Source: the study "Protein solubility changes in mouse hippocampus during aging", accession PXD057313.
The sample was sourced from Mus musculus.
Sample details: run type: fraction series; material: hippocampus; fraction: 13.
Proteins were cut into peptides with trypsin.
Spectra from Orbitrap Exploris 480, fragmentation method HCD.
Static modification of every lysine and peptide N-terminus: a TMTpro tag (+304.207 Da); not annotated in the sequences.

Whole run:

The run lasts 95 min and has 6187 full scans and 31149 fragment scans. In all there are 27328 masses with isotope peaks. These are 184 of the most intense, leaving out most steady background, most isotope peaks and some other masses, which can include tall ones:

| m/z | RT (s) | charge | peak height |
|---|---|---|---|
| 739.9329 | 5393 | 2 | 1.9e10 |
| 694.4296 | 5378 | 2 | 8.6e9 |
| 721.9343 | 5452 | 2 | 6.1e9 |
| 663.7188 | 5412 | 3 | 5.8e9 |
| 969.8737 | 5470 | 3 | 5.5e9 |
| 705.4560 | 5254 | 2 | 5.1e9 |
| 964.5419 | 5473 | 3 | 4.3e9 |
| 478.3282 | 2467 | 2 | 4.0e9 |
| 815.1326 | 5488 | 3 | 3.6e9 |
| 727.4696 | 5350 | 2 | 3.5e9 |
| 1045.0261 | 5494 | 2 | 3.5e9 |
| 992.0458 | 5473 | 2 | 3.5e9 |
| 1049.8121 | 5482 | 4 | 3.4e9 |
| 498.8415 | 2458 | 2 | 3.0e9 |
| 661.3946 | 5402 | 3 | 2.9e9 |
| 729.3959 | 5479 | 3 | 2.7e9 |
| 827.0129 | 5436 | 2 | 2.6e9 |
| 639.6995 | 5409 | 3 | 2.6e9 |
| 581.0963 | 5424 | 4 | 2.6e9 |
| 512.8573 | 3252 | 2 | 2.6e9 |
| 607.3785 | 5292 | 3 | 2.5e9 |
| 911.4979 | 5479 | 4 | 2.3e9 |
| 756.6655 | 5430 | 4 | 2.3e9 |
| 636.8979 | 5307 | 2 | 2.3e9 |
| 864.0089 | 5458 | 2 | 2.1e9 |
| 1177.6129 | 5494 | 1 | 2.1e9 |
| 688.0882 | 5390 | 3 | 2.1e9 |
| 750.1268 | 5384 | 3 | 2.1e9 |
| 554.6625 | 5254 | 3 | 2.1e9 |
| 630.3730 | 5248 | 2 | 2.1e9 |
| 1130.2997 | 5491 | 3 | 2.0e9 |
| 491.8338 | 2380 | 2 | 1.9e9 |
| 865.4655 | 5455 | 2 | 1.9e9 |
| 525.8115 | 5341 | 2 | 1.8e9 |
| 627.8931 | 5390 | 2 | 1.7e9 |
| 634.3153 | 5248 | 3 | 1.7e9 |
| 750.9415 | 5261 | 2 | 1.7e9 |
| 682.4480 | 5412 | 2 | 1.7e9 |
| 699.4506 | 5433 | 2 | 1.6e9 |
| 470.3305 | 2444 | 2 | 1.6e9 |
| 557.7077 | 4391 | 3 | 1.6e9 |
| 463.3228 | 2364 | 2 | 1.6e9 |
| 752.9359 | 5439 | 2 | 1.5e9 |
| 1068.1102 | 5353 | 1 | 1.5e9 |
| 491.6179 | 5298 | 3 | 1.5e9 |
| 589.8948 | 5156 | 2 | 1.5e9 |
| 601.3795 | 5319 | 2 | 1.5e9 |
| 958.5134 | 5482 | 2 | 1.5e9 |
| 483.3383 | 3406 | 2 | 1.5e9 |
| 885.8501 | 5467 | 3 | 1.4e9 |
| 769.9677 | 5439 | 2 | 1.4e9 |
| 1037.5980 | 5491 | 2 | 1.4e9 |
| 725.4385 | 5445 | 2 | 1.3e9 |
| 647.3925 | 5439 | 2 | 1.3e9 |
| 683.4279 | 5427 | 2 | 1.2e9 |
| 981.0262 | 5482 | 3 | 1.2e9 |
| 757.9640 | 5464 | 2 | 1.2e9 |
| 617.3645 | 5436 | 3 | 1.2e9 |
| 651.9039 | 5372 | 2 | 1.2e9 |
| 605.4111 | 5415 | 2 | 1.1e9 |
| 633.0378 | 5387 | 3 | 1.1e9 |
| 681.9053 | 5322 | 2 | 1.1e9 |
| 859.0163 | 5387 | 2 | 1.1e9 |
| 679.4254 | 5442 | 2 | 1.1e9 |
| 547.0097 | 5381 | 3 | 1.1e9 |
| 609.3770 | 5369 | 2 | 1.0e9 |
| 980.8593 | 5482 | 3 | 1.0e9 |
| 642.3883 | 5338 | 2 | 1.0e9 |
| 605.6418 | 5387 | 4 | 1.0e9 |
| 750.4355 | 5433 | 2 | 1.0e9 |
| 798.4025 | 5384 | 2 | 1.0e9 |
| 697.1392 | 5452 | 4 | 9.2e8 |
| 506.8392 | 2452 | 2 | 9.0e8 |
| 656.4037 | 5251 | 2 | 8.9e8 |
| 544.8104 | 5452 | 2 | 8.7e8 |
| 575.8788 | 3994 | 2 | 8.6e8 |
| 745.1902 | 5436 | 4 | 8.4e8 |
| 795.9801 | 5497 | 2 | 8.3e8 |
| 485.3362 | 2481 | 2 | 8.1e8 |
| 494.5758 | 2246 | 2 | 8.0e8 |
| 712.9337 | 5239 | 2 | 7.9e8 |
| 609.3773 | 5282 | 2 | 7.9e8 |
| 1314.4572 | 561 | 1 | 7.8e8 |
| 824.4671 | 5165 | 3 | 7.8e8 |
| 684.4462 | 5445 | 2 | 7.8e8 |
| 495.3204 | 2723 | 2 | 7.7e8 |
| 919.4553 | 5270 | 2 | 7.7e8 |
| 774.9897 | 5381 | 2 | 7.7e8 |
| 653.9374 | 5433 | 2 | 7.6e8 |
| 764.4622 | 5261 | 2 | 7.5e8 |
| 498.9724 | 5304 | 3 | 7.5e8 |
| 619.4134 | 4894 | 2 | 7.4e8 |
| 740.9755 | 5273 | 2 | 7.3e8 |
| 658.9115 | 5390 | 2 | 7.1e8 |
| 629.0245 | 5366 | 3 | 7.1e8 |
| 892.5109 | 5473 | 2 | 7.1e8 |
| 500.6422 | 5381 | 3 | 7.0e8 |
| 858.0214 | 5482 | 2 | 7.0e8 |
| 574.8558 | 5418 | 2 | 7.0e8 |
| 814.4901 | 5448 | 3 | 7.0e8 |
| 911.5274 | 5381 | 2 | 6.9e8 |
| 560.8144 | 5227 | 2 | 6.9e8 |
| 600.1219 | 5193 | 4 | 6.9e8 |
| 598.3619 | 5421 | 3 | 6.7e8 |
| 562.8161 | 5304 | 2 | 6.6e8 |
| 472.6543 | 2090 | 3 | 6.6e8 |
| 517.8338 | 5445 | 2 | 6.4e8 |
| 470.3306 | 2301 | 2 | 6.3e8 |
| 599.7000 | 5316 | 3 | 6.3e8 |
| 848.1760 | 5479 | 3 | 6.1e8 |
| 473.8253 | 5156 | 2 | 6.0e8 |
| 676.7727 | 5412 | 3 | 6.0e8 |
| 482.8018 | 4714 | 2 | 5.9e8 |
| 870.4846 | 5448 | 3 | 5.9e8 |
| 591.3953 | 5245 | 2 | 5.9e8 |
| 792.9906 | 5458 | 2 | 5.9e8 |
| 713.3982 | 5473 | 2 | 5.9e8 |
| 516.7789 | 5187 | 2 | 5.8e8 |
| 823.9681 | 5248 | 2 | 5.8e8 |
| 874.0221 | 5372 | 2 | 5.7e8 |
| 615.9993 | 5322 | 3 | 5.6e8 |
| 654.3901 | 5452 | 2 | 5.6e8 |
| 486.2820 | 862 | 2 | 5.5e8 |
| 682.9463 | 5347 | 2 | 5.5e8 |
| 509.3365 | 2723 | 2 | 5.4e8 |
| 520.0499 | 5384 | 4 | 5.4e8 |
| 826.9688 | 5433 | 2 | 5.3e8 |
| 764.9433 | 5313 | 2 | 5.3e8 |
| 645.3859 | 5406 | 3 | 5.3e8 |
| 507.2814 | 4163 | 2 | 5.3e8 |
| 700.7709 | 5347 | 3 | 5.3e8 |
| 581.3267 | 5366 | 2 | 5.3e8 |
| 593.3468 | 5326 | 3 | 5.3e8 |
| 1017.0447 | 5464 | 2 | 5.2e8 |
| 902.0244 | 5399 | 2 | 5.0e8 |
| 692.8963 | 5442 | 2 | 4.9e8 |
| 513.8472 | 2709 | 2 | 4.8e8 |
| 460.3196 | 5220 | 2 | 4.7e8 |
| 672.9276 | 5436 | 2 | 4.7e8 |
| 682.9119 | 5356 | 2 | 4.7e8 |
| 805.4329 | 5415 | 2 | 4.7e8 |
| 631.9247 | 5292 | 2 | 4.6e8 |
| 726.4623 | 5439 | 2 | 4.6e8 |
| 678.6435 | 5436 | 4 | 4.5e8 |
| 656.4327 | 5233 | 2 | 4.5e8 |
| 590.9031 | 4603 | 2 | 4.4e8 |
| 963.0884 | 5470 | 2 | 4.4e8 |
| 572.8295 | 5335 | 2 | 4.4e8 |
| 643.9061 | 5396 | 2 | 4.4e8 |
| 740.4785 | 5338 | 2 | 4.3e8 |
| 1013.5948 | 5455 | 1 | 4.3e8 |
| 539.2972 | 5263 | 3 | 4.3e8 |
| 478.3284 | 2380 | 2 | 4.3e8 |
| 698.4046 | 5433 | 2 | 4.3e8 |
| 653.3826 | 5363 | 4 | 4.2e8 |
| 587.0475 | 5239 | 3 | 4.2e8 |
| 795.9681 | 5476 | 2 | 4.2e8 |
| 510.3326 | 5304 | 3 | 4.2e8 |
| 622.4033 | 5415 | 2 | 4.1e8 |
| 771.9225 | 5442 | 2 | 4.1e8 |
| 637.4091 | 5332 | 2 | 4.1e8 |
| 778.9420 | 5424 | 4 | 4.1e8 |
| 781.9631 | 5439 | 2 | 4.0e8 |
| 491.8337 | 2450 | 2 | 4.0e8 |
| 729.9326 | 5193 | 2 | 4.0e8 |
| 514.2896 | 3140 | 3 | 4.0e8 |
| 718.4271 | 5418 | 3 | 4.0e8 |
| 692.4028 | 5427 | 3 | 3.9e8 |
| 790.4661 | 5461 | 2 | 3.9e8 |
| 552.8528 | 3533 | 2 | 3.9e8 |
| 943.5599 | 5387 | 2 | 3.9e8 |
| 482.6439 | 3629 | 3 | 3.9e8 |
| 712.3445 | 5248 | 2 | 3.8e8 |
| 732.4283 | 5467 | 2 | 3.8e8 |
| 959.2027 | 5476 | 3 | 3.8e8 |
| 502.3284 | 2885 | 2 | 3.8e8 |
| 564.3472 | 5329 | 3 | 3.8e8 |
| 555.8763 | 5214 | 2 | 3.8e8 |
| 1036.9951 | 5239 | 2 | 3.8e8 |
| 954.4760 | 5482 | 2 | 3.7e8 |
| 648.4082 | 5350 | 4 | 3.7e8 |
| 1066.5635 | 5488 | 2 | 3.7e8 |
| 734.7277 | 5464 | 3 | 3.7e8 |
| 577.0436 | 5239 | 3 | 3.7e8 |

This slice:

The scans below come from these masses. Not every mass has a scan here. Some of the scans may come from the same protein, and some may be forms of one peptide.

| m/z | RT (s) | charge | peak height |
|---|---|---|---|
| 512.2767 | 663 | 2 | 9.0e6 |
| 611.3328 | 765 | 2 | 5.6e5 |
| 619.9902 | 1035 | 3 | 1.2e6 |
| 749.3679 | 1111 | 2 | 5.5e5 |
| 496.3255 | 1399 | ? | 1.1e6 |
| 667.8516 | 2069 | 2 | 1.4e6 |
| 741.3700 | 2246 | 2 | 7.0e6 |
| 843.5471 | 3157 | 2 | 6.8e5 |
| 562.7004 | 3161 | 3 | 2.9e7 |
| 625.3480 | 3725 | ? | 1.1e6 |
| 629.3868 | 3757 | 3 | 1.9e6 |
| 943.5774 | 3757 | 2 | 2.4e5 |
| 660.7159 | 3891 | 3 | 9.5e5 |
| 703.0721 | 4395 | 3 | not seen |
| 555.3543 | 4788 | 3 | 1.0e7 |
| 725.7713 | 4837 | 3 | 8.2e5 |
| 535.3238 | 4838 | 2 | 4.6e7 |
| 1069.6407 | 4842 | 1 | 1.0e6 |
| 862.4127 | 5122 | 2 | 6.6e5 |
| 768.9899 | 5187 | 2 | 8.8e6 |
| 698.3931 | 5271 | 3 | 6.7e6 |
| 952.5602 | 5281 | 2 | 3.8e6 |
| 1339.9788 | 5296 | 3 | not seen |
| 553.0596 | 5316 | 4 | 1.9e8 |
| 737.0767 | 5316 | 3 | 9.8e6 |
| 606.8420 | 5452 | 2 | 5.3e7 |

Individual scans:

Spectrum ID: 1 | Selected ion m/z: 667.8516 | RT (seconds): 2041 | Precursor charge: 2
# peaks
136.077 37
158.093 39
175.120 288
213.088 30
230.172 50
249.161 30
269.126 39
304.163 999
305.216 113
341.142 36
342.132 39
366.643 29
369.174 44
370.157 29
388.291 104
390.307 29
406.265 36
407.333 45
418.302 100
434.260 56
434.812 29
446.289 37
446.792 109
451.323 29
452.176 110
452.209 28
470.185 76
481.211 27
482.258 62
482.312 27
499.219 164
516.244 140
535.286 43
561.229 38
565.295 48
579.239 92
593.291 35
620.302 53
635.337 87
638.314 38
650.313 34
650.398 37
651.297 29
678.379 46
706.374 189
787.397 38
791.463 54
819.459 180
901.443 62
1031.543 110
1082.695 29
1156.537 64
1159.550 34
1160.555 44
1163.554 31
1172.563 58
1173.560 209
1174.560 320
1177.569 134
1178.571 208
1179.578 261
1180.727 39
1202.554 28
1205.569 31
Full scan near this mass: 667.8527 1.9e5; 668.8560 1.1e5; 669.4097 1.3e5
Putative peptide: ENSAIPDER, 0.99
Matched peaks: 175.120 y1+; 304.163 y2+; 516.244 y4+; 787.397 y7+; 901.443 y8+; 434.260 b1+; 635.337 b3+; 706.374 b4+; 819.459 b5+; 1031.543 b7+; 158.093 y1-NH3+; 499.219 y4-NH3+; 406.265 a1+; 678.379 a4+; 791.463 a5+; 213.088 int PD; 342.132 int PDE; 305.216 cleaved tag

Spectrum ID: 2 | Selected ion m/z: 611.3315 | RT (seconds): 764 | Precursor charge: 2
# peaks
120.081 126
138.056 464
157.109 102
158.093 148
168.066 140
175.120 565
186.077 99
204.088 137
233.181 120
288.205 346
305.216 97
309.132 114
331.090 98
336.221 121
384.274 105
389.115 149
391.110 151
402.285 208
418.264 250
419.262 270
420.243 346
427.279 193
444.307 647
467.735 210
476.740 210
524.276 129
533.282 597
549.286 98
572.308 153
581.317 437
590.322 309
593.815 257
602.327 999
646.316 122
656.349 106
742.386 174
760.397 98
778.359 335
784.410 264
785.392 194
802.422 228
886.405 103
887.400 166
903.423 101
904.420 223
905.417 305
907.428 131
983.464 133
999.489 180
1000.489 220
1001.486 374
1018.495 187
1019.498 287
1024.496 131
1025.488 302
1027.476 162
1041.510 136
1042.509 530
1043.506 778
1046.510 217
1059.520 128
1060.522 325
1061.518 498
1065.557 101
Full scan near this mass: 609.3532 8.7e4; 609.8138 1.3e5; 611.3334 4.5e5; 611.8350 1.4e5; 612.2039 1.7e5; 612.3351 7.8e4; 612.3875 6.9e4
Putative peptide: DENDRLR, 0.95
Matched peaks: 175.120 y1+; 288.205 y2+; 444.307 y3+; 802.422 y6+; 420.243 b1+; 549.286 b2+; 778.359 b4+; 467.735 b5++; 524.276 b6++; 157.109 y1-H2O+; 158.093 y1-NH3+; 427.279 y3-NH3+; 656.349 y5-NH3+; 784.410 y6-H2O+; 785.392 y6-NH3+; 602.327 p-H2O++; 305.216 cleaved tag

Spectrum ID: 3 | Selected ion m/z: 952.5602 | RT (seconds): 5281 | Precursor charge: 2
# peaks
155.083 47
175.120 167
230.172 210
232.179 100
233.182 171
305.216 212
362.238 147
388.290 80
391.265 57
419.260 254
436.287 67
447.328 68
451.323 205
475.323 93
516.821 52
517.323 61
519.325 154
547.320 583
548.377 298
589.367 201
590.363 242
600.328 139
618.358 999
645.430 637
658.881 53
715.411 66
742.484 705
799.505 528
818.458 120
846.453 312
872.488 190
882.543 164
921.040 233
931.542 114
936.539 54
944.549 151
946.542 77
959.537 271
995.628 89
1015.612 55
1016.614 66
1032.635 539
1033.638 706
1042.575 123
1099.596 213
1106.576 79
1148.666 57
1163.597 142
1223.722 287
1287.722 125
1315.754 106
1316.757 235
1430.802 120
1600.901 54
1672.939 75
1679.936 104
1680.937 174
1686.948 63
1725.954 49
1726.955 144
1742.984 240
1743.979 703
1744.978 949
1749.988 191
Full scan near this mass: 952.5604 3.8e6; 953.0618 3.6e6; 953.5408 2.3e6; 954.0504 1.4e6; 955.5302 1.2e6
Putative peptide: GINPADKPAWAR, 0.90
Matched peaks: 175.120 y1+; 600.328 y5+; 1032.635 y6+; 516.821 y6++; 1315.754 y9+; 362.238 b1+; 475.323 b2+; 589.367 b3+; 872.488 b6+; 1015.612 y6-NH3+; 447.328 a2+; 305.216 cleaved tag; 517.323 y6++ isotope; 1016.614 y6-NH3+ isotope

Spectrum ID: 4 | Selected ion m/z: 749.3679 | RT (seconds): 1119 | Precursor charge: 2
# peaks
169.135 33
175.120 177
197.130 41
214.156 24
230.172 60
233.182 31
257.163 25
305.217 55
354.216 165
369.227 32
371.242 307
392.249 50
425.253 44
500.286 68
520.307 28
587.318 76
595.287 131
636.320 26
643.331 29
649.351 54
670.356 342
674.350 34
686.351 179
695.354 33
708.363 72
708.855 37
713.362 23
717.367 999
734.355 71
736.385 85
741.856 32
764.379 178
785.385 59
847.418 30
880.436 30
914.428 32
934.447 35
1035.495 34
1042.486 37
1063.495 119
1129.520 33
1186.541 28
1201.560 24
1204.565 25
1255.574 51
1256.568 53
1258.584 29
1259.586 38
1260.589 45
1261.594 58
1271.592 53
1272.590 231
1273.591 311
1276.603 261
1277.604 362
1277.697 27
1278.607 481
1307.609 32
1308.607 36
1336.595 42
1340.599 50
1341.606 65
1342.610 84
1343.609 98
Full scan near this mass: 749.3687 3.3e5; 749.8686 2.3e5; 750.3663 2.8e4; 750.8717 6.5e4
Putative peptide: SQEDM[Oxidation]SEPVR, 0.99
Matched peaks: 175.120 y1+; 371.242 y3+; 500.286 y4+; 587.318 y5+; 734.355 y6+; 392.249 b1+; 520.307 b2+; 649.351 b3+; 764.379 b4+; 257.163 y2-NH3+; 354.216 y3-NH3+; 670.356 y6-CH4SO+; 785.385 y7-CH4SO+; 914.428 y8-CH4SO+; 1042.486 y9-CH4SO+; 847.418 b5-CH4SO+; 934.447 b6-CH4SO+; 1063.495 b7-CH4SO+; 736.385 a4+; 717.367 p-CH4SO++; 305.217 cleaved tag

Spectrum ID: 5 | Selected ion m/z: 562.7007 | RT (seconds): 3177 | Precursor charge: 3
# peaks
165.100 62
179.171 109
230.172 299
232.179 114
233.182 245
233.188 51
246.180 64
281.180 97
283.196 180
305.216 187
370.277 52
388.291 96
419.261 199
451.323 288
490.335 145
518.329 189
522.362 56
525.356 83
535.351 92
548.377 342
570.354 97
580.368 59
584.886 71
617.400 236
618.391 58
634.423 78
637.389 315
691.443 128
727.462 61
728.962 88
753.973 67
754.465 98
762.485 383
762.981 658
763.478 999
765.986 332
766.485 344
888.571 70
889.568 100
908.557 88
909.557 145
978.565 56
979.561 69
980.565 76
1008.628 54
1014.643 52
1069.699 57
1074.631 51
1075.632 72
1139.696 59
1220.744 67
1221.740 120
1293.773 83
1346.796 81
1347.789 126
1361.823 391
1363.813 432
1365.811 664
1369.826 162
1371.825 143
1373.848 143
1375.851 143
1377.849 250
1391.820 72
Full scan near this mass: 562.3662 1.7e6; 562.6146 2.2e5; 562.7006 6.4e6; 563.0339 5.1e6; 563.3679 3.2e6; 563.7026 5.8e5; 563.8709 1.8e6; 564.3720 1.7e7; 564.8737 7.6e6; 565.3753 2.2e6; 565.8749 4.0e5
Putative peptide: NVVKGEK, 0.95
Matched peaks: 451.323 y1+; 580.368 y2+; 637.389 y3+; 1069.699 y4+; 535.351 y4++; 584.886 y5++; 634.423 y6++; 419.261 b1+; 518.329 b2+; 617.400 b3+; 525.356 b4++; 618.391 b6++; 490.335 a2+; 305.216 cleaved tag

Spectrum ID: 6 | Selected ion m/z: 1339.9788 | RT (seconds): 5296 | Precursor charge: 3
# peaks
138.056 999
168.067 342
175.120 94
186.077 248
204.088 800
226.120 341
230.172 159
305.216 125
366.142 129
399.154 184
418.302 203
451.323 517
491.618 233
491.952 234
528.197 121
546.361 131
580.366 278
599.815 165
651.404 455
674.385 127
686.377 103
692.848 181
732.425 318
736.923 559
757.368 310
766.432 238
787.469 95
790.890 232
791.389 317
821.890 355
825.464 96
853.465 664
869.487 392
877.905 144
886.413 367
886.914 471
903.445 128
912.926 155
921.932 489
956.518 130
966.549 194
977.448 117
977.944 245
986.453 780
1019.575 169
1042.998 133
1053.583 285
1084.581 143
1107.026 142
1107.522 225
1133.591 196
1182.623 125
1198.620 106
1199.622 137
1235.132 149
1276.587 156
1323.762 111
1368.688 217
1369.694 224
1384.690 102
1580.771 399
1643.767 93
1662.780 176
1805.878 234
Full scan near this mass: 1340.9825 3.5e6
Putative peptide: LQGEHSQNGEEEEAEIQPQPDGEESISDAEK, 0.99
Matched peaks: 451.323 y1+; 580.366 y2+; 651.404 y3+; 766.432 y4+; 853.465 y5+; 966.549 y6+; 1053.583 y7+; 1182.623 y8+; 1368.688 y10+; 1580.771 y12+; 790.890 y12++; 1805.878 y14+; 903.445 y14++; 1643.767 y27++; 418.302 b1+; 546.361 b2+; 732.425 b4+; 869.487 b5+; 956.518 b6+; 1084.581 b7+; 1198.620 b8+; 599.815 b8++; 1384.690 b10+; 692.848 b10++; 757.368 b11++; 821.890 b12++; 886.413 b13++; 921.932 b14++; 986.453 b15++; 1042.998 b16++; 1107.026 b17++; 877.905 b13-NH3++; 912.926 b14-H2O++; 977.448 b15-H2O++; 977.944 b15-NH3++; 226.120 int QP; 399.154 int PDGE; 528.197 int PDGEE; 305.216 cleaved tag; 791.389 y12++ isotope; 886.914 b13++ isotope; 1107.522 b17++ isotope; 1199.622 b8+ isotope; 1369.694 y10+ isotope

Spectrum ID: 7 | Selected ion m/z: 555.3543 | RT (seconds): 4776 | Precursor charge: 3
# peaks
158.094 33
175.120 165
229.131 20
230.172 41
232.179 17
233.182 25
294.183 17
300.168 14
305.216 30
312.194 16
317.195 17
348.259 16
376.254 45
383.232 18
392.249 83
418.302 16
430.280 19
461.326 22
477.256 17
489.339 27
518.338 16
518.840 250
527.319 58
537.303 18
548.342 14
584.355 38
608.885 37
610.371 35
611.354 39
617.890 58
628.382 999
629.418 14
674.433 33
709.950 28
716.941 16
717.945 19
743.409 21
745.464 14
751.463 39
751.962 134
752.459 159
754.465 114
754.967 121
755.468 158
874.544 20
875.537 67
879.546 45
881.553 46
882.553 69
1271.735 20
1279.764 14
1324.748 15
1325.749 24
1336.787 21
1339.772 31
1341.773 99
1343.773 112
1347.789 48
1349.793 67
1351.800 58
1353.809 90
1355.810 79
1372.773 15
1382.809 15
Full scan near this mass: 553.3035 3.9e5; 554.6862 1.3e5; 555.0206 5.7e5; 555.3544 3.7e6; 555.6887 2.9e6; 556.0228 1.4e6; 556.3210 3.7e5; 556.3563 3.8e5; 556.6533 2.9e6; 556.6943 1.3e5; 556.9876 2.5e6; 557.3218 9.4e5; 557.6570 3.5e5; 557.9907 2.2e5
Putative peptide: ALKDPTLAAR, 0.99
Matched peaks: 175.120 y1+; 317.195 y3+; 430.280 y4+; 628.382 y6+; 743.409 y7+; 376.254 b1+; 489.339 b2+; 461.326 b3++; 518.840 b4++; 617.890 b6++; 674.433 b7++; 709.950 b8++; 745.464 b9++; 158.094 y1-NH3+; 229.131 y2-NH3+; 300.168 y3-NH3+; 610.371 y6-H2O+; 611.354 y6-NH3+; 608.885 b6-H2O++; 348.259 a1+; 294.183 int PTL-H2O; 312.194 int PTL; 383.232 int PTLA; 548.342 int KD; 305.216 cleaved tag

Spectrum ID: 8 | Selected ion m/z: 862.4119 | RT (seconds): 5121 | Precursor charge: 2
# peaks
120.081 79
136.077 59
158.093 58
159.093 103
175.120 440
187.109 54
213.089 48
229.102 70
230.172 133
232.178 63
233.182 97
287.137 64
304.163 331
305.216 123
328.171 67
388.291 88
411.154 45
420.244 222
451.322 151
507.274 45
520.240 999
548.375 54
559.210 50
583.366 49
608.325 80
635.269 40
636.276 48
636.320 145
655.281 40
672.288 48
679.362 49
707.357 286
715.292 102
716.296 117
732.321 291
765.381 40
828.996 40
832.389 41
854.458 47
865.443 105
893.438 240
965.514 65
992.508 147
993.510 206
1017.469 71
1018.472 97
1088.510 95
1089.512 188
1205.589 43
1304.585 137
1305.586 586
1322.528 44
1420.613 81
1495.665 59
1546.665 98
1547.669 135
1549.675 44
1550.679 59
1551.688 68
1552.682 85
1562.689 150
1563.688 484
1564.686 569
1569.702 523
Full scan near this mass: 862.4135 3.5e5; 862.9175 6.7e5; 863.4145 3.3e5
Putative peptide: DSEAWVPDSEER, 0.99
Matched peaks: 175.120 y1+; 304.163 y2+; 520.240 y4+; 635.269 y5+; 732.321 y6+; 1017.469 y8+; 1088.510 y9+; 1304.585 y11+; 420.244 b1+; 507.274 b2+; 636.320 b3+; 707.357 b4+; 893.438 b5+; 992.508 b6+; 158.093 y1-NH3+; 287.137 y2-NH3+; 715.292 y6-NH3+; 608.325 a3+; 679.362 a4+; 865.443 a5+; 213.089 int PD; 159.093 Imm-W; 305.216 cleaved tag

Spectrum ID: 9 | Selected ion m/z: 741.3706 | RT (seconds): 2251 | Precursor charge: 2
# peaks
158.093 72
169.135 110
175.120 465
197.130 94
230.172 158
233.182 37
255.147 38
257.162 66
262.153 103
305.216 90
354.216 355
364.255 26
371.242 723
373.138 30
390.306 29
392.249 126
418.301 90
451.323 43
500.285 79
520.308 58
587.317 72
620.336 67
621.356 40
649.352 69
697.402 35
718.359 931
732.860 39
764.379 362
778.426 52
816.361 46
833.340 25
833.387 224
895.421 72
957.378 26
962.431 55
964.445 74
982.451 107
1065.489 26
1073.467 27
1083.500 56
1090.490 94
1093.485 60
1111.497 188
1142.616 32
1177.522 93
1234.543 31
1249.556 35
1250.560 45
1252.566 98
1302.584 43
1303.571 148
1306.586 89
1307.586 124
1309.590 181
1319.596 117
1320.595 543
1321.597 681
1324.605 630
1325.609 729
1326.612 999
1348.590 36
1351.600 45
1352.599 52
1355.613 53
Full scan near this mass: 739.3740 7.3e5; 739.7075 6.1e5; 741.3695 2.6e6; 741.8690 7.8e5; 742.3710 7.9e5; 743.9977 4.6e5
Relative to scan 4, this peptide measures about 15.99 Da lighter. Recurring here: that scan's b1+, b2+, b3+, b4+, y1+, y3+, y4+ and y5+. Moved by the same mass: scan 4's y6+ to 718.359.
Putative peptide: SQEDMSEPVR, 0.99
Matched peaks: 175.120 y1+; 371.242 y3+; 500.285 y4+; 587.317 y5+; 718.359 y6+; 833.387 y7+; 962.431 y8+; 1090.490 y9+; 392.249 b1+; 520.308 b2+; 649.352 b3+; 764.379 b4+; 895.421 b5+; 982.451 b6+; 1111.497 b7+; 158.093 y1-NH3+; 257.162 y2-NH3+; 354.216 y3-NH3+; 816.361 y7-NH3+; 1073.467 y9-NH3+; 964.445 b6-H2O+; 1093.485 b7-H2O+; 364.255 a1+; 621.356 a3+; 1083.500 a7+; 732.860 p-NH3++; 169.135 int PV-CO; 197.130 int PV; 373.138 int QED; 305.216 cleaved tag

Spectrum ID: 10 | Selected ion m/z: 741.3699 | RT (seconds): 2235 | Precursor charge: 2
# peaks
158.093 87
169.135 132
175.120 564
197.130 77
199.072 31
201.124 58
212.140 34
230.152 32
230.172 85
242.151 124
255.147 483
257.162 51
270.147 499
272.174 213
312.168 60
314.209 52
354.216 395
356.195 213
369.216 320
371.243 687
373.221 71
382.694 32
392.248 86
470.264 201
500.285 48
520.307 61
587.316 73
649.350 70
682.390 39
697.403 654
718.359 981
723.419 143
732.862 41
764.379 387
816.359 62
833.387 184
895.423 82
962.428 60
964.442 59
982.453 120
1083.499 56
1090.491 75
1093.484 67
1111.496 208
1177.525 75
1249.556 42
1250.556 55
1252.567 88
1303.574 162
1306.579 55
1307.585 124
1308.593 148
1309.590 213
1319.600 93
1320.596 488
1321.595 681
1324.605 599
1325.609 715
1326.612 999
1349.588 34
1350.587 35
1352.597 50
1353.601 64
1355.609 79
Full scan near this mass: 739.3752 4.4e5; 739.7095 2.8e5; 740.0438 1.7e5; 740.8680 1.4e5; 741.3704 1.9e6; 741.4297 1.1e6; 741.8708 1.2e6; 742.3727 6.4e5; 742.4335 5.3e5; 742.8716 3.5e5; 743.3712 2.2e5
The same precursor as scan 9 and at about the same time. Shared peaks include that scan's y1+, y3+, y4+, y5+, y6+, y7+, y8+ and y9+.
Putative peptide: SQEDMSEPVR, 0.99
Matched peaks: 175.120 y1+; 371.243 y3+; 500.285 y4+; 587.316 y5+; 718.359 y6+; 833.387 y7+; 962.428 y8+; 1090.491 y9+; 392.248 b1+; 520.307 b2+; 649.350 b3+; 764.379 b4+; 895.423 b5+; 982.453 b6+; 1111.496 b7+; 158.093 y1-NH3+; 257.162 y2-NH3+; 354.216 y3-NH3+; 816.359 y7-NH3+; 964.442 b6-H2O+; 1093.484 b7-H2O+; 1083.499 a7+; 732.862 p-NH3++

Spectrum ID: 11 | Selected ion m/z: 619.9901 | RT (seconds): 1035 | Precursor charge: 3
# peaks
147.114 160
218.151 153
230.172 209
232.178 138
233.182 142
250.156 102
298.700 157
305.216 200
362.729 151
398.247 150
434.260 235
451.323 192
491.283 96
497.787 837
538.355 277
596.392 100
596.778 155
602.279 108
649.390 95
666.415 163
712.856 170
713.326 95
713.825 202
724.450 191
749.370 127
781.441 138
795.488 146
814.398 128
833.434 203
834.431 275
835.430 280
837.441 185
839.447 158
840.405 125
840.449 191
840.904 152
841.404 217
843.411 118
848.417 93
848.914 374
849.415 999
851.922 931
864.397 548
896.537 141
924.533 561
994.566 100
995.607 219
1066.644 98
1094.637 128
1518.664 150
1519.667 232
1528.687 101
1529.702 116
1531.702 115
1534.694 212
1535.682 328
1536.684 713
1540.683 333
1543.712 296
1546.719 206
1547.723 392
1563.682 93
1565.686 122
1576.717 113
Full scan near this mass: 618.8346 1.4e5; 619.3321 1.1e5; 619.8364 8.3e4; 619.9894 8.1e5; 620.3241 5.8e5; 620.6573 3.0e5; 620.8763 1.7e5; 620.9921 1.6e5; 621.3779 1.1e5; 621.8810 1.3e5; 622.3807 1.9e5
Putative peptide: EGEEDGRDQSK, 0.99
Matched peaks: 451.323 y1+; 538.355 y2+; 666.415 y3+; 781.441 y4+; 994.566 y6+; 497.787 y6++; 712.856 y10++; 434.260 b1+; 491.283 b2+; 749.370 b4+; 864.397 b5+; 596.778 b8++; 649.390 y3-NH3+; 305.216 cleaved tag

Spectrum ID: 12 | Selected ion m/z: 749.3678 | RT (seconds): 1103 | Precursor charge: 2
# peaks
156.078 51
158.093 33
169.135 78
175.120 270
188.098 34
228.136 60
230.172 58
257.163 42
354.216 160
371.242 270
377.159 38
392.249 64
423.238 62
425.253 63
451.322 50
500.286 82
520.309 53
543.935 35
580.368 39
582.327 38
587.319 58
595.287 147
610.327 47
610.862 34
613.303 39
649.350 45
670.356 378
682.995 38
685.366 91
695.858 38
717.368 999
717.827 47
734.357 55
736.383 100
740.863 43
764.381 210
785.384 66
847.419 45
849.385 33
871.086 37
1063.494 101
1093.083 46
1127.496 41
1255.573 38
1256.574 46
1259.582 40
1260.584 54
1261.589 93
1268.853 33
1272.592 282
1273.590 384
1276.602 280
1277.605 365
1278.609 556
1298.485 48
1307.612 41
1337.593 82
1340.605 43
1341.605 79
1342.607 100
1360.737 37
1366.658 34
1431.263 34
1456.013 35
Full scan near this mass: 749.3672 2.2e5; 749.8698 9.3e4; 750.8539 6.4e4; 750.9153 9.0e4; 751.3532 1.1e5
Same precursor as scan 4 and at about the same time. The peaks in common include scan 4's b2+, b3+, b4+, y1+, y3+, y4+, y5+ and y6+.
Putative peptide: SQEDM[Oxidation]SEPVR, 0.99
Matched peaks: 175.120 y1+; 371.242 y3+; 500.286 y4+; 587.319 y5+; 734.357 y6+; 849.385 y7+; 392.249 b1+; 520.309 b2+; 649.350 b3+; 764.381 b4+; 1127.496 b7+; 158.093 y1-NH3+; 257.163 y2-NH3+; 354.216 y3-NH3+; 670.356 y6-CH4SO+; 785.384 y7-CH4SO+; 847.419 b5-CH4SO+; 1063.494 b7-CH4SO+; 736.383 a4+; 717.368 p-CH4SO++

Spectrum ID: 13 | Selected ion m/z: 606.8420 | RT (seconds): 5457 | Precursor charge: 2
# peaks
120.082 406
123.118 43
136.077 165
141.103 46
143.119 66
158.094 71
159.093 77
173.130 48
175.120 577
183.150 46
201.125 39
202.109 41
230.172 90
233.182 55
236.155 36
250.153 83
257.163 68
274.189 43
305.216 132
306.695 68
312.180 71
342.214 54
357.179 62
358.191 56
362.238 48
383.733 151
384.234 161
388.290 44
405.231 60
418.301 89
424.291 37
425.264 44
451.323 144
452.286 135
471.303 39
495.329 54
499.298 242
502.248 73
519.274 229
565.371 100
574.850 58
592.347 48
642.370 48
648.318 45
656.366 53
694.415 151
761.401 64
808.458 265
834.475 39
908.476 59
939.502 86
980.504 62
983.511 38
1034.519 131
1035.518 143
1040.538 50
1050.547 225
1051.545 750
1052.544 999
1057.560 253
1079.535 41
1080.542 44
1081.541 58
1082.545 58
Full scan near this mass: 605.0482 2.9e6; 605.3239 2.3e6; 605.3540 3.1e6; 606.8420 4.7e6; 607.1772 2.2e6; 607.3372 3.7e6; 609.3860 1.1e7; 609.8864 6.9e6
Putative peptide: FLENMVR, 0.99
Matched peaks: 175.120 y1+; 274.189 y2+; 405.231 y3+; 519.274 y4+; 648.318 y5+; 761.401 y6+; 452.286 b1+; 565.371 b2+; 694.415 b3+; 808.458 b4+; 939.502 b5+; 158.094 y1-NH3+; 257.163 y2-NH3+; 502.248 y4-NH3+; 424.291 a1+; 357.179 int LEN; 120.082 Imm-F; 305.216 cleaved tag

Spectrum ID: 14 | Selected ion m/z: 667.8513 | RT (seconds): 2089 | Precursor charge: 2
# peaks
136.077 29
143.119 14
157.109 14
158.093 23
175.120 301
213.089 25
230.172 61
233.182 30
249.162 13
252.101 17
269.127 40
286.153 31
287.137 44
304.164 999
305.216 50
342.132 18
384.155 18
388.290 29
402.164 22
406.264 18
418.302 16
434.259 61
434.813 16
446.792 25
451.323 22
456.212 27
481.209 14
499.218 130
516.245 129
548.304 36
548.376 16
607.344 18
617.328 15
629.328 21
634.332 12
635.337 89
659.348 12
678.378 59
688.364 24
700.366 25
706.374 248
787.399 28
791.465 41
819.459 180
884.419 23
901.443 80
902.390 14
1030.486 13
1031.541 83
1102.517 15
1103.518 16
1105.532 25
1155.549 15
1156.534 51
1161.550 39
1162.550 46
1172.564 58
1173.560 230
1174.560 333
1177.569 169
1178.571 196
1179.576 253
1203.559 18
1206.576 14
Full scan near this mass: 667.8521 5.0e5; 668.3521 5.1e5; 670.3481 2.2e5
Same precursor as scan 1. Recurring here: that scan's b4+, b5+, b7+, y1+, y2+, y4+, y7+ and y8+.
Putative peptide: ENSAIPDER, 0.99
Matched peaks: 175.120 y1+; 304.164 y2+; 516.245 y4+; 629.328 y5+; 700.366 y6+; 787.399 y7+; 901.443 y8+; 434.259 b1+; 548.304 b2+; 635.337 b3+; 706.374 b4+; 819.459 b5+; 1031.541 b7+; 157.109 y1-H2O+; 158.093 y1-NH3+; 286.153 y2-H2O+; 287.137 y2-NH3+; 402.164 y3-NH3+; 499.218 y4-NH3+; 884.419 y8-NH3+; 617.328 b3-H2O+; 688.364 b4-H2O+; 406.264 a1+; 607.344 a3+; 678.378 a4+; 791.465 a5+; 213.089 int PD; 342.132 int PDE; 305.216 cleaved tag

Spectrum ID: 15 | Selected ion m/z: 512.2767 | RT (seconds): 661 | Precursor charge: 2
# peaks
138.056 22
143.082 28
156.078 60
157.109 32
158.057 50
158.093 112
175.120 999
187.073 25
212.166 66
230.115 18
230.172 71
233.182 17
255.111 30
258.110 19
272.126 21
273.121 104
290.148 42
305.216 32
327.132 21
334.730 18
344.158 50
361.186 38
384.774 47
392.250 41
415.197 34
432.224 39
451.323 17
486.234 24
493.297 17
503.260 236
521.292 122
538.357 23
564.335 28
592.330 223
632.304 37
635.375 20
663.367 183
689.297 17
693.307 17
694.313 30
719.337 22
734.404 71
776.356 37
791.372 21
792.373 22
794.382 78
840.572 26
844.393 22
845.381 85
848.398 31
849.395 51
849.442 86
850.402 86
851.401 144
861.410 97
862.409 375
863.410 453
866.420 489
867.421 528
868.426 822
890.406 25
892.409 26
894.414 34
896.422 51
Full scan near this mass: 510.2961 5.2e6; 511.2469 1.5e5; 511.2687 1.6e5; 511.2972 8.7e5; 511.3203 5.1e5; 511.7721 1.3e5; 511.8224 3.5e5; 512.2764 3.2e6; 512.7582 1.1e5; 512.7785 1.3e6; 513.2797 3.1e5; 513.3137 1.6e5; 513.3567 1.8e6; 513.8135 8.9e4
Putative peptide: SEAAADR, 0.60 or SAEAADR, 0.05
The order of two neighbouring residues is in doubt.
Matched peaks (top candidate): 175.120 y1+; 290.148 y2+; 361.186 y3+; 432.224 y4+; 503.260 y5+; 632.304 y6+; 392.250 b1+; 521.292 b2+; 592.330 b3+; 663.367 b4+; 734.404 b5+; 157.109 y1-H2O+; 158.093 y1-NH3+; 273.121 y2-NH3+; 344.158 y3-NH3+; 415.197 y4-NH3+; 486.234 y5-NH3+; 493.297 a2+; 564.335 a3+; 635.375 a4+; 258.110 int AAD; 272.126 int EAA; 305.216 cleaved tag

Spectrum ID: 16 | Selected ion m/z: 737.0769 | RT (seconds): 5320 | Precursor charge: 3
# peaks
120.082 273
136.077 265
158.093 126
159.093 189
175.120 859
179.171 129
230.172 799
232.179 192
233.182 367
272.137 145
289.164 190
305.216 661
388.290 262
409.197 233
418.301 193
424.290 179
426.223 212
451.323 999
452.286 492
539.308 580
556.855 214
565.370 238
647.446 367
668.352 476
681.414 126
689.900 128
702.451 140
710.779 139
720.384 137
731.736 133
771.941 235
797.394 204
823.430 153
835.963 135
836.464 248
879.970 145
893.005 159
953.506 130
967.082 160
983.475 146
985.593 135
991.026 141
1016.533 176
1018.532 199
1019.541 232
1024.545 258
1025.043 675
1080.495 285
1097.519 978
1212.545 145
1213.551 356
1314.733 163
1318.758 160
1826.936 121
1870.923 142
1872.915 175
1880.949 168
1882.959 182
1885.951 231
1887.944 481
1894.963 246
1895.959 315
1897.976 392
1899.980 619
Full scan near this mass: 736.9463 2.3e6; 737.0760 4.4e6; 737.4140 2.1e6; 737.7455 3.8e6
Putative peptide: FIKDNWEELHNR, 0.99
Matched peaks: 175.120 y1+; 289.164 y2+; 426.223 y3+; 539.308 y4+; 668.352 y5+; 797.394 y6+; 983.475 y7+; 1097.519 y8+; 1212.545 y9+; 452.286 b1+; 565.370 b2+; 556.855 b4++; 835.963 b8++; 158.093 y1-NH3+; 272.137 y2-NH3+; 409.197 y3-NH3+; 1080.495 y8-NH3+; 424.290 a1+; 120.082 Imm-F; 159.093 Imm-W; 305.216 cleaved tag; 836.464 b8++ isotope

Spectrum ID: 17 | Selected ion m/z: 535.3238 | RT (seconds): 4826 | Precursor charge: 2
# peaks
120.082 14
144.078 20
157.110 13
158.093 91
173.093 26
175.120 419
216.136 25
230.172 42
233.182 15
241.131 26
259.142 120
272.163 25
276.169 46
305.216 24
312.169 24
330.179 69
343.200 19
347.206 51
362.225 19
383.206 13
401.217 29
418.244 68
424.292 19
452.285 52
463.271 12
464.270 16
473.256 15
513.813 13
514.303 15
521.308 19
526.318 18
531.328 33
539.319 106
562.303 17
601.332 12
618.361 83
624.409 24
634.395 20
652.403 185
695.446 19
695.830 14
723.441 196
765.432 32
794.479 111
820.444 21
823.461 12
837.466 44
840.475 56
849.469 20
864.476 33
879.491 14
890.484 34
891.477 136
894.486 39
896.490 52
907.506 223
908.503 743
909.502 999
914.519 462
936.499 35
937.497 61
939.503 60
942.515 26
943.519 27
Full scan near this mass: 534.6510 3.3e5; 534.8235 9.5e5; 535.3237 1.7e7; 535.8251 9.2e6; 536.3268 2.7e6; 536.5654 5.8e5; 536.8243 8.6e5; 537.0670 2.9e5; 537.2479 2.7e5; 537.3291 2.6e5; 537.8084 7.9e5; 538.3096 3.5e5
Putative peptide: FSLAATR, 0.99
Matched peaks: 175.120 y1+; 276.169 y2+; 347.206 y3+; 418.244 y4+; 531.328 y5+; 618.361 y6+; 452.285 b1+; 539.319 b2+; 652.403 b3+; 723.441 b4+; 794.479 b5+; 157.110 y1-H2O+; 158.093 y1-NH3+; 259.142 y2-NH3+; 330.179 y3-NH3+; 401.217 y4-NH3+; 514.303 y5-NH3+; 601.332 y6-NH3+; 521.308 b2-H2O+; 634.395 b3-H2O+; 424.292 a1+; 624.409 a3+; 695.446 a4+; 526.318 p-H2O++; 272.163 int SLA; 343.200 int SLAA; 120.082 Imm-F; 305.216 cleaved tag

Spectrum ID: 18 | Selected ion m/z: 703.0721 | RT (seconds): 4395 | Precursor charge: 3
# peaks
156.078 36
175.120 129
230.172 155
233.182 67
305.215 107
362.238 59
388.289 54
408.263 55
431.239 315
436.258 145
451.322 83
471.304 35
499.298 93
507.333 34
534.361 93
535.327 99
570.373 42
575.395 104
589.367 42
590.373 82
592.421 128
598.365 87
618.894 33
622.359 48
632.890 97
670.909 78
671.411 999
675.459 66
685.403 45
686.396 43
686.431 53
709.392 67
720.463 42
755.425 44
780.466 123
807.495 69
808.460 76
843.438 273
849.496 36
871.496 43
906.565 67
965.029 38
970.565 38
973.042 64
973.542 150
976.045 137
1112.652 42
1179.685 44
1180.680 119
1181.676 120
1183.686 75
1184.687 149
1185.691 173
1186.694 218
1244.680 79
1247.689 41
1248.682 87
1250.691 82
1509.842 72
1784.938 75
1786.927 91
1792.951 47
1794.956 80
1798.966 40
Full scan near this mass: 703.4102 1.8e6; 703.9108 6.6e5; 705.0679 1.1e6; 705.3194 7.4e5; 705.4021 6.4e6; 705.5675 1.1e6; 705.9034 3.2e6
Putative peptide: GHVSFKPSLDQQR, 0.99
Matched peaks: 175.120 y1+; 431.239 y3+; 843.438 y7+; 1509.842 y10+; 755.425 y10++; 362.238 b1+; 499.298 b2+; 598.365 b3+; 685.403 b4+; 632.890 b6++; 471.304 a2+; 570.373 a3+; 305.215 cleaved tag

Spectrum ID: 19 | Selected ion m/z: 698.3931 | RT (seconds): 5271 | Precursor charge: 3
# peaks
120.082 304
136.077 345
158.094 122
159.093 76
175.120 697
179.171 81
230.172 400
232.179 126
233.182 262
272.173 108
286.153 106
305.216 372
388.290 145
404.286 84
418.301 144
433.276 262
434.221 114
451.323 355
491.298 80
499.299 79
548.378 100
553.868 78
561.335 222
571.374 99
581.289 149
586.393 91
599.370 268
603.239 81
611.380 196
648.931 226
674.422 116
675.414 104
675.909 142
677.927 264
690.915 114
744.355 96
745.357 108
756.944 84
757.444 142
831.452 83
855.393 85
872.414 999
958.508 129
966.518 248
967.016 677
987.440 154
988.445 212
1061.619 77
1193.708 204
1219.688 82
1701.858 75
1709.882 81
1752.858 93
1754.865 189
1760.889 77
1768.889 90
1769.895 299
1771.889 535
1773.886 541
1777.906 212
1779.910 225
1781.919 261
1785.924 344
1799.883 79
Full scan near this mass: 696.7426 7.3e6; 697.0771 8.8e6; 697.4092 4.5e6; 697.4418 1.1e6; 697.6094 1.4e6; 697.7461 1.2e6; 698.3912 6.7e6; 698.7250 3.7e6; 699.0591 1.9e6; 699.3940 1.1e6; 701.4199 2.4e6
Putative peptide: QQLKDQYFMQR, 0.99
Matched peaks: 175.120 y1+; 434.221 y3+; 581.289 y4+; 744.355 y5+; 872.414 y6+; 987.440 y7+; 433.276 b1+; 561.335 b2+; 674.422 b3+; 553.868 b4++; 611.380 b5++; 675.414 b6++; 756.944 b7++; 158.094 y1-NH3+; 286.153 y2-NH3+; 855.393 y6-NH3+; 120.082 Imm-F; 136.077 Imm-Y; 305.216 cleaved tag; 757.444 b7++ isotope

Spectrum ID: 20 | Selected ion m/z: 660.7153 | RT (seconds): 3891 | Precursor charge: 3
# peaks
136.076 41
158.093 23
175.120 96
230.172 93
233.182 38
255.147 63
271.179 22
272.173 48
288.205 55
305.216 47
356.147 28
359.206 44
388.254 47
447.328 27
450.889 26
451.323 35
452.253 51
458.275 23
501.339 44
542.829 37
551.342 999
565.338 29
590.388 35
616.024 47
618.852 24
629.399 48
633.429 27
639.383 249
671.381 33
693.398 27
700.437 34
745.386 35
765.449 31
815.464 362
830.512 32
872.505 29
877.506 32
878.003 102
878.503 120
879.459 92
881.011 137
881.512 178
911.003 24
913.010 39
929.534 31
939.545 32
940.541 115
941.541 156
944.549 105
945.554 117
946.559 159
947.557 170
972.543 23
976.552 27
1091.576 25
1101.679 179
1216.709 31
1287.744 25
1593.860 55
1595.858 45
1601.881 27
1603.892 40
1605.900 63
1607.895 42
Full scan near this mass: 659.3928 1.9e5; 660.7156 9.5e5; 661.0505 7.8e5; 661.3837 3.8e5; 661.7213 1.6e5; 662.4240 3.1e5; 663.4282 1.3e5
Putative peptide: M[Oxidation]LQADPNKVSPR, 0.99
Matched peaks: 175.120 y1+; 272.173 y2+; 359.206 y3+; 458.275 y4+; 1101.679 y7+; 551.342 y7++; 1216.709 y8+; 1287.744 y9+; 452.253 b1+; 565.338 b2+; 693.398 b3+; 879.459 b5+; 158.093 y1-NH3+; 255.147 y2-NH3+; 542.829 y7-NH3++; 501.339 b2-CH4SO+; 629.399 b3-CH4SO+; 700.437 b4-CH4SO+; 815.464 b5-CH4SO+; 639.383 p-CH4SO+++; 830.512 int PNKVS; 305.216 cleaved tag

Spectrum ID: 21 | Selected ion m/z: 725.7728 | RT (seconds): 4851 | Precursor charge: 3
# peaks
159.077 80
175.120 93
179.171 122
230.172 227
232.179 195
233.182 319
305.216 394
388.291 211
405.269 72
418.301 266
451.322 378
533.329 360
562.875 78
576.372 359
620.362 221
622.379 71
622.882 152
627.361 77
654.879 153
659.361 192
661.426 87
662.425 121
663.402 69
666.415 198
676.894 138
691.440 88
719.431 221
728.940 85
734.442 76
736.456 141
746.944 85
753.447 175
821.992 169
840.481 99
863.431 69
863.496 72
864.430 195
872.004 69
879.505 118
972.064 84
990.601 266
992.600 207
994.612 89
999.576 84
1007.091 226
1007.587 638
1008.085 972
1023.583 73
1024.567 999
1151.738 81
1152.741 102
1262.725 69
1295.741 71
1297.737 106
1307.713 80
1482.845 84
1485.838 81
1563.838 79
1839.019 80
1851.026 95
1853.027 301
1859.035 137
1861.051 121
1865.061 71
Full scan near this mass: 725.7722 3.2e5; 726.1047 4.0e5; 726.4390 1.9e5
Putative peptide: IDSVKPSSSSQK, 0.99
Matched peaks: 451.322 y1+; 666.415 y3+; 753.447 y4+; 840.481 y5+; 1024.567 y7+; 728.940 y8++; 821.992 y10++; 879.505 y11++; 418.301 b1+; 533.329 b2+; 620.362 b3+; 719.431 b4+; 1151.738 b5+; 576.372 b5++; 691.440 a4+; 734.442 int DSVK; 305.216 cleaved tag; 1152.741 b5+ isotope

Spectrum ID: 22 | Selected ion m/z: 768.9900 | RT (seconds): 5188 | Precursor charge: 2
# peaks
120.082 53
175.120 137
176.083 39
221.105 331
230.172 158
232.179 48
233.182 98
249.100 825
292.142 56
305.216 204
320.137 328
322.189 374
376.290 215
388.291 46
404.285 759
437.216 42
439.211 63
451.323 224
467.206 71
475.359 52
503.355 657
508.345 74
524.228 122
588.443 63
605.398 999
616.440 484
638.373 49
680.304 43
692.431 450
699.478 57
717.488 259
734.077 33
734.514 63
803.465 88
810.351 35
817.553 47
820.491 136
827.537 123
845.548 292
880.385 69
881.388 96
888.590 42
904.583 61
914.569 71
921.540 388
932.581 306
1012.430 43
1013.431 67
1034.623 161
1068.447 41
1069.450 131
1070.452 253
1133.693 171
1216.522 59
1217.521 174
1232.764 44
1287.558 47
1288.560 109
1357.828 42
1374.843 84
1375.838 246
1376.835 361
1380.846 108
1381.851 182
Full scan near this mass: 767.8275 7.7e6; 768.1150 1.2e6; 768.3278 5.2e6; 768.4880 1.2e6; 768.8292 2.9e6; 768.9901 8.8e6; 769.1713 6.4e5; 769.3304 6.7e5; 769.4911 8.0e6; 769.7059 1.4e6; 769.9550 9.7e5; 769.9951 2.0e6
Putative peptide: VVITQSPGK, 0.99
Matched peaks: 451.323 y1+; 508.345 y2+; 605.398 y3+; 692.431 y4+; 820.491 y5+; 921.540 y6+; 1034.623 y7+; 1133.693 y8+; 404.285 b1+; 503.355 b2+; 616.440 b3+; 717.488 b4+; 845.548 b5+; 932.581 b6+; 803.465 y5-NH3+; 699.478 b4-H2O+; 827.537 b5-H2O+; 914.569 b6-H2O+; 376.290 a1+; 475.359 a2+; 588.443 a3+; 817.553 a5+; 904.583 a6+; 305.216 cleaved tag

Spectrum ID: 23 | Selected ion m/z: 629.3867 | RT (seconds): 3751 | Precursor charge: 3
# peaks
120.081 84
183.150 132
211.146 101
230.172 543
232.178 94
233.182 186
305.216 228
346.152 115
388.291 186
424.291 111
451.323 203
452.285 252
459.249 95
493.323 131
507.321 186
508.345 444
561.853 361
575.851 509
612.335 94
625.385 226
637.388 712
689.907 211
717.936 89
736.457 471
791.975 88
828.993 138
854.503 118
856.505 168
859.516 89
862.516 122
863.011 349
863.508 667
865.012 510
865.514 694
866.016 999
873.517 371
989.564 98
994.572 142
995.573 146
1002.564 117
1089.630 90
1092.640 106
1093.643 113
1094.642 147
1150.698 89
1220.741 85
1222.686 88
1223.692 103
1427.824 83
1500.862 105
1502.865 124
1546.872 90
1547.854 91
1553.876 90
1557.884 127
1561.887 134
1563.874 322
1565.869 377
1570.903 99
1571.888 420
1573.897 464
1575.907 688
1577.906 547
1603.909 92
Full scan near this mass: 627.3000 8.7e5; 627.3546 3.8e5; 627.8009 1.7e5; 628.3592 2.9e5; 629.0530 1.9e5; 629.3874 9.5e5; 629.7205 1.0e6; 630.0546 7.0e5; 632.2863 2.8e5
Putative peptide: FKEHVEGK, 0.99
Matched peaks: 451.323 y1+; 508.345 y2+; 637.388 y3+; 736.457 y4+; 873.517 y5+; 1002.564 y6+; 717.936 y7++; 452.285 b1+; 507.321 b3++; 1150.698 b4+; 575.851 b4++; 625.385 b5++; 689.907 b6++; 424.291 a1+; 120.081 Imm-F; 305.216 cleaved tag

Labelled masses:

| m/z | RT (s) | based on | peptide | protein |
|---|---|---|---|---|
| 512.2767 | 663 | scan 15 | SEAAADR (uncertain) | - |
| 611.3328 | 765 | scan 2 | DENDRLR | Homer2 |
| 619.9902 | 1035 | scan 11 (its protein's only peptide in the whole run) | EGEEDGRDQSK | Mta1 (rests on one peptide) |
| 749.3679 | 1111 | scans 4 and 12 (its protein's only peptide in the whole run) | SQEDM[Oxidation]SEPVR | Clasp2 (rests on one peptide) |
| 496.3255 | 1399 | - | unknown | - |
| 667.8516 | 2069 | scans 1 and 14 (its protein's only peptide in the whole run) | ENSAIPDER | Mark3 (rests on one peptide) |
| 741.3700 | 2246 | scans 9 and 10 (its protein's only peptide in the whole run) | SQEDMSEPVR | Clasp2 (rests on one peptide) |
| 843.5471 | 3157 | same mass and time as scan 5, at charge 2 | NVVKGEK | Tmod2 (or a close relative) |
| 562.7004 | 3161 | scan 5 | NVVKGEK | Tmod2 (or a close relative) |
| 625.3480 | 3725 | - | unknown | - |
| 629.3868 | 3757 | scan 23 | FKEHVEGK | Npepps |
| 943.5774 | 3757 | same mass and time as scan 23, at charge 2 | FKEHVEGK | Npepps |
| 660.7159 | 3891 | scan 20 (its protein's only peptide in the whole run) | M[Oxidation]LQADPNKVSPR | Rtcb (rests on one peptide) |
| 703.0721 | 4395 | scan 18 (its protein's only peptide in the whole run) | GHVSFKPSLDQQR | Itih3 (rests on one peptide) |
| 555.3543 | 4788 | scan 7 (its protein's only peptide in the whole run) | ALKDPTLAAR | Ntrk3 (rests on one peptide) |
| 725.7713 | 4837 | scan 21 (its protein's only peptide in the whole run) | IDSVKPSSSSQK | Rbbp6 (rests on one peptide) |
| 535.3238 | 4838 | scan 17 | FSLAATR | Tmod2 (or a close relative) |
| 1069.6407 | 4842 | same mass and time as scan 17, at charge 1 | FSLAATR | Tmod2 (or a close relative) |
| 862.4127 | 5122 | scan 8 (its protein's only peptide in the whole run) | DSEAWVPDSEER | Ccdc97 (rests on one peptide) |
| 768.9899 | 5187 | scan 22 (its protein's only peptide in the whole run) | VVITQSPGK | Tmem185a (or a close relative) (rests on one peptide) |
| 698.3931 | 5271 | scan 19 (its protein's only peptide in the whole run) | QQLKDQYFMQR | Slk (rests on one peptide) |
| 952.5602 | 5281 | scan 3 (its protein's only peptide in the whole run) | GINPADKPAWAR | Mink1 (rests on one peptide) |
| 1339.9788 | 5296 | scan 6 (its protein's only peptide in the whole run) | LQGEHSQNGEEEEAEIQPQPDGEESISDAEK | Rilpl1 (rests on one peptide) |
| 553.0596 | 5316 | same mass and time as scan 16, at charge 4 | FIKDNWEELHNR | Npepps |
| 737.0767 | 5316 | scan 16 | FIKDNWEELHNR | Npepps |
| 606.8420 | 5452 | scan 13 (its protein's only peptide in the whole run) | FLENMVR | Gprasp1 (rests on one peptide) |

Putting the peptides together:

- Scans 5 and 17: 2 peptides of Tropomodulin-2 (Tmod2, Q9JKK7). These scans cover residues 165-171 and 231-237 of its 351 residues. Each could also come from a close relative.
- Scans 16 and 23: 2 peptides of Puromycin-sensitive aminopeptidase (Npepps, Q11011). These scans cover residues 730-737 and 831-842 of its 920 residues.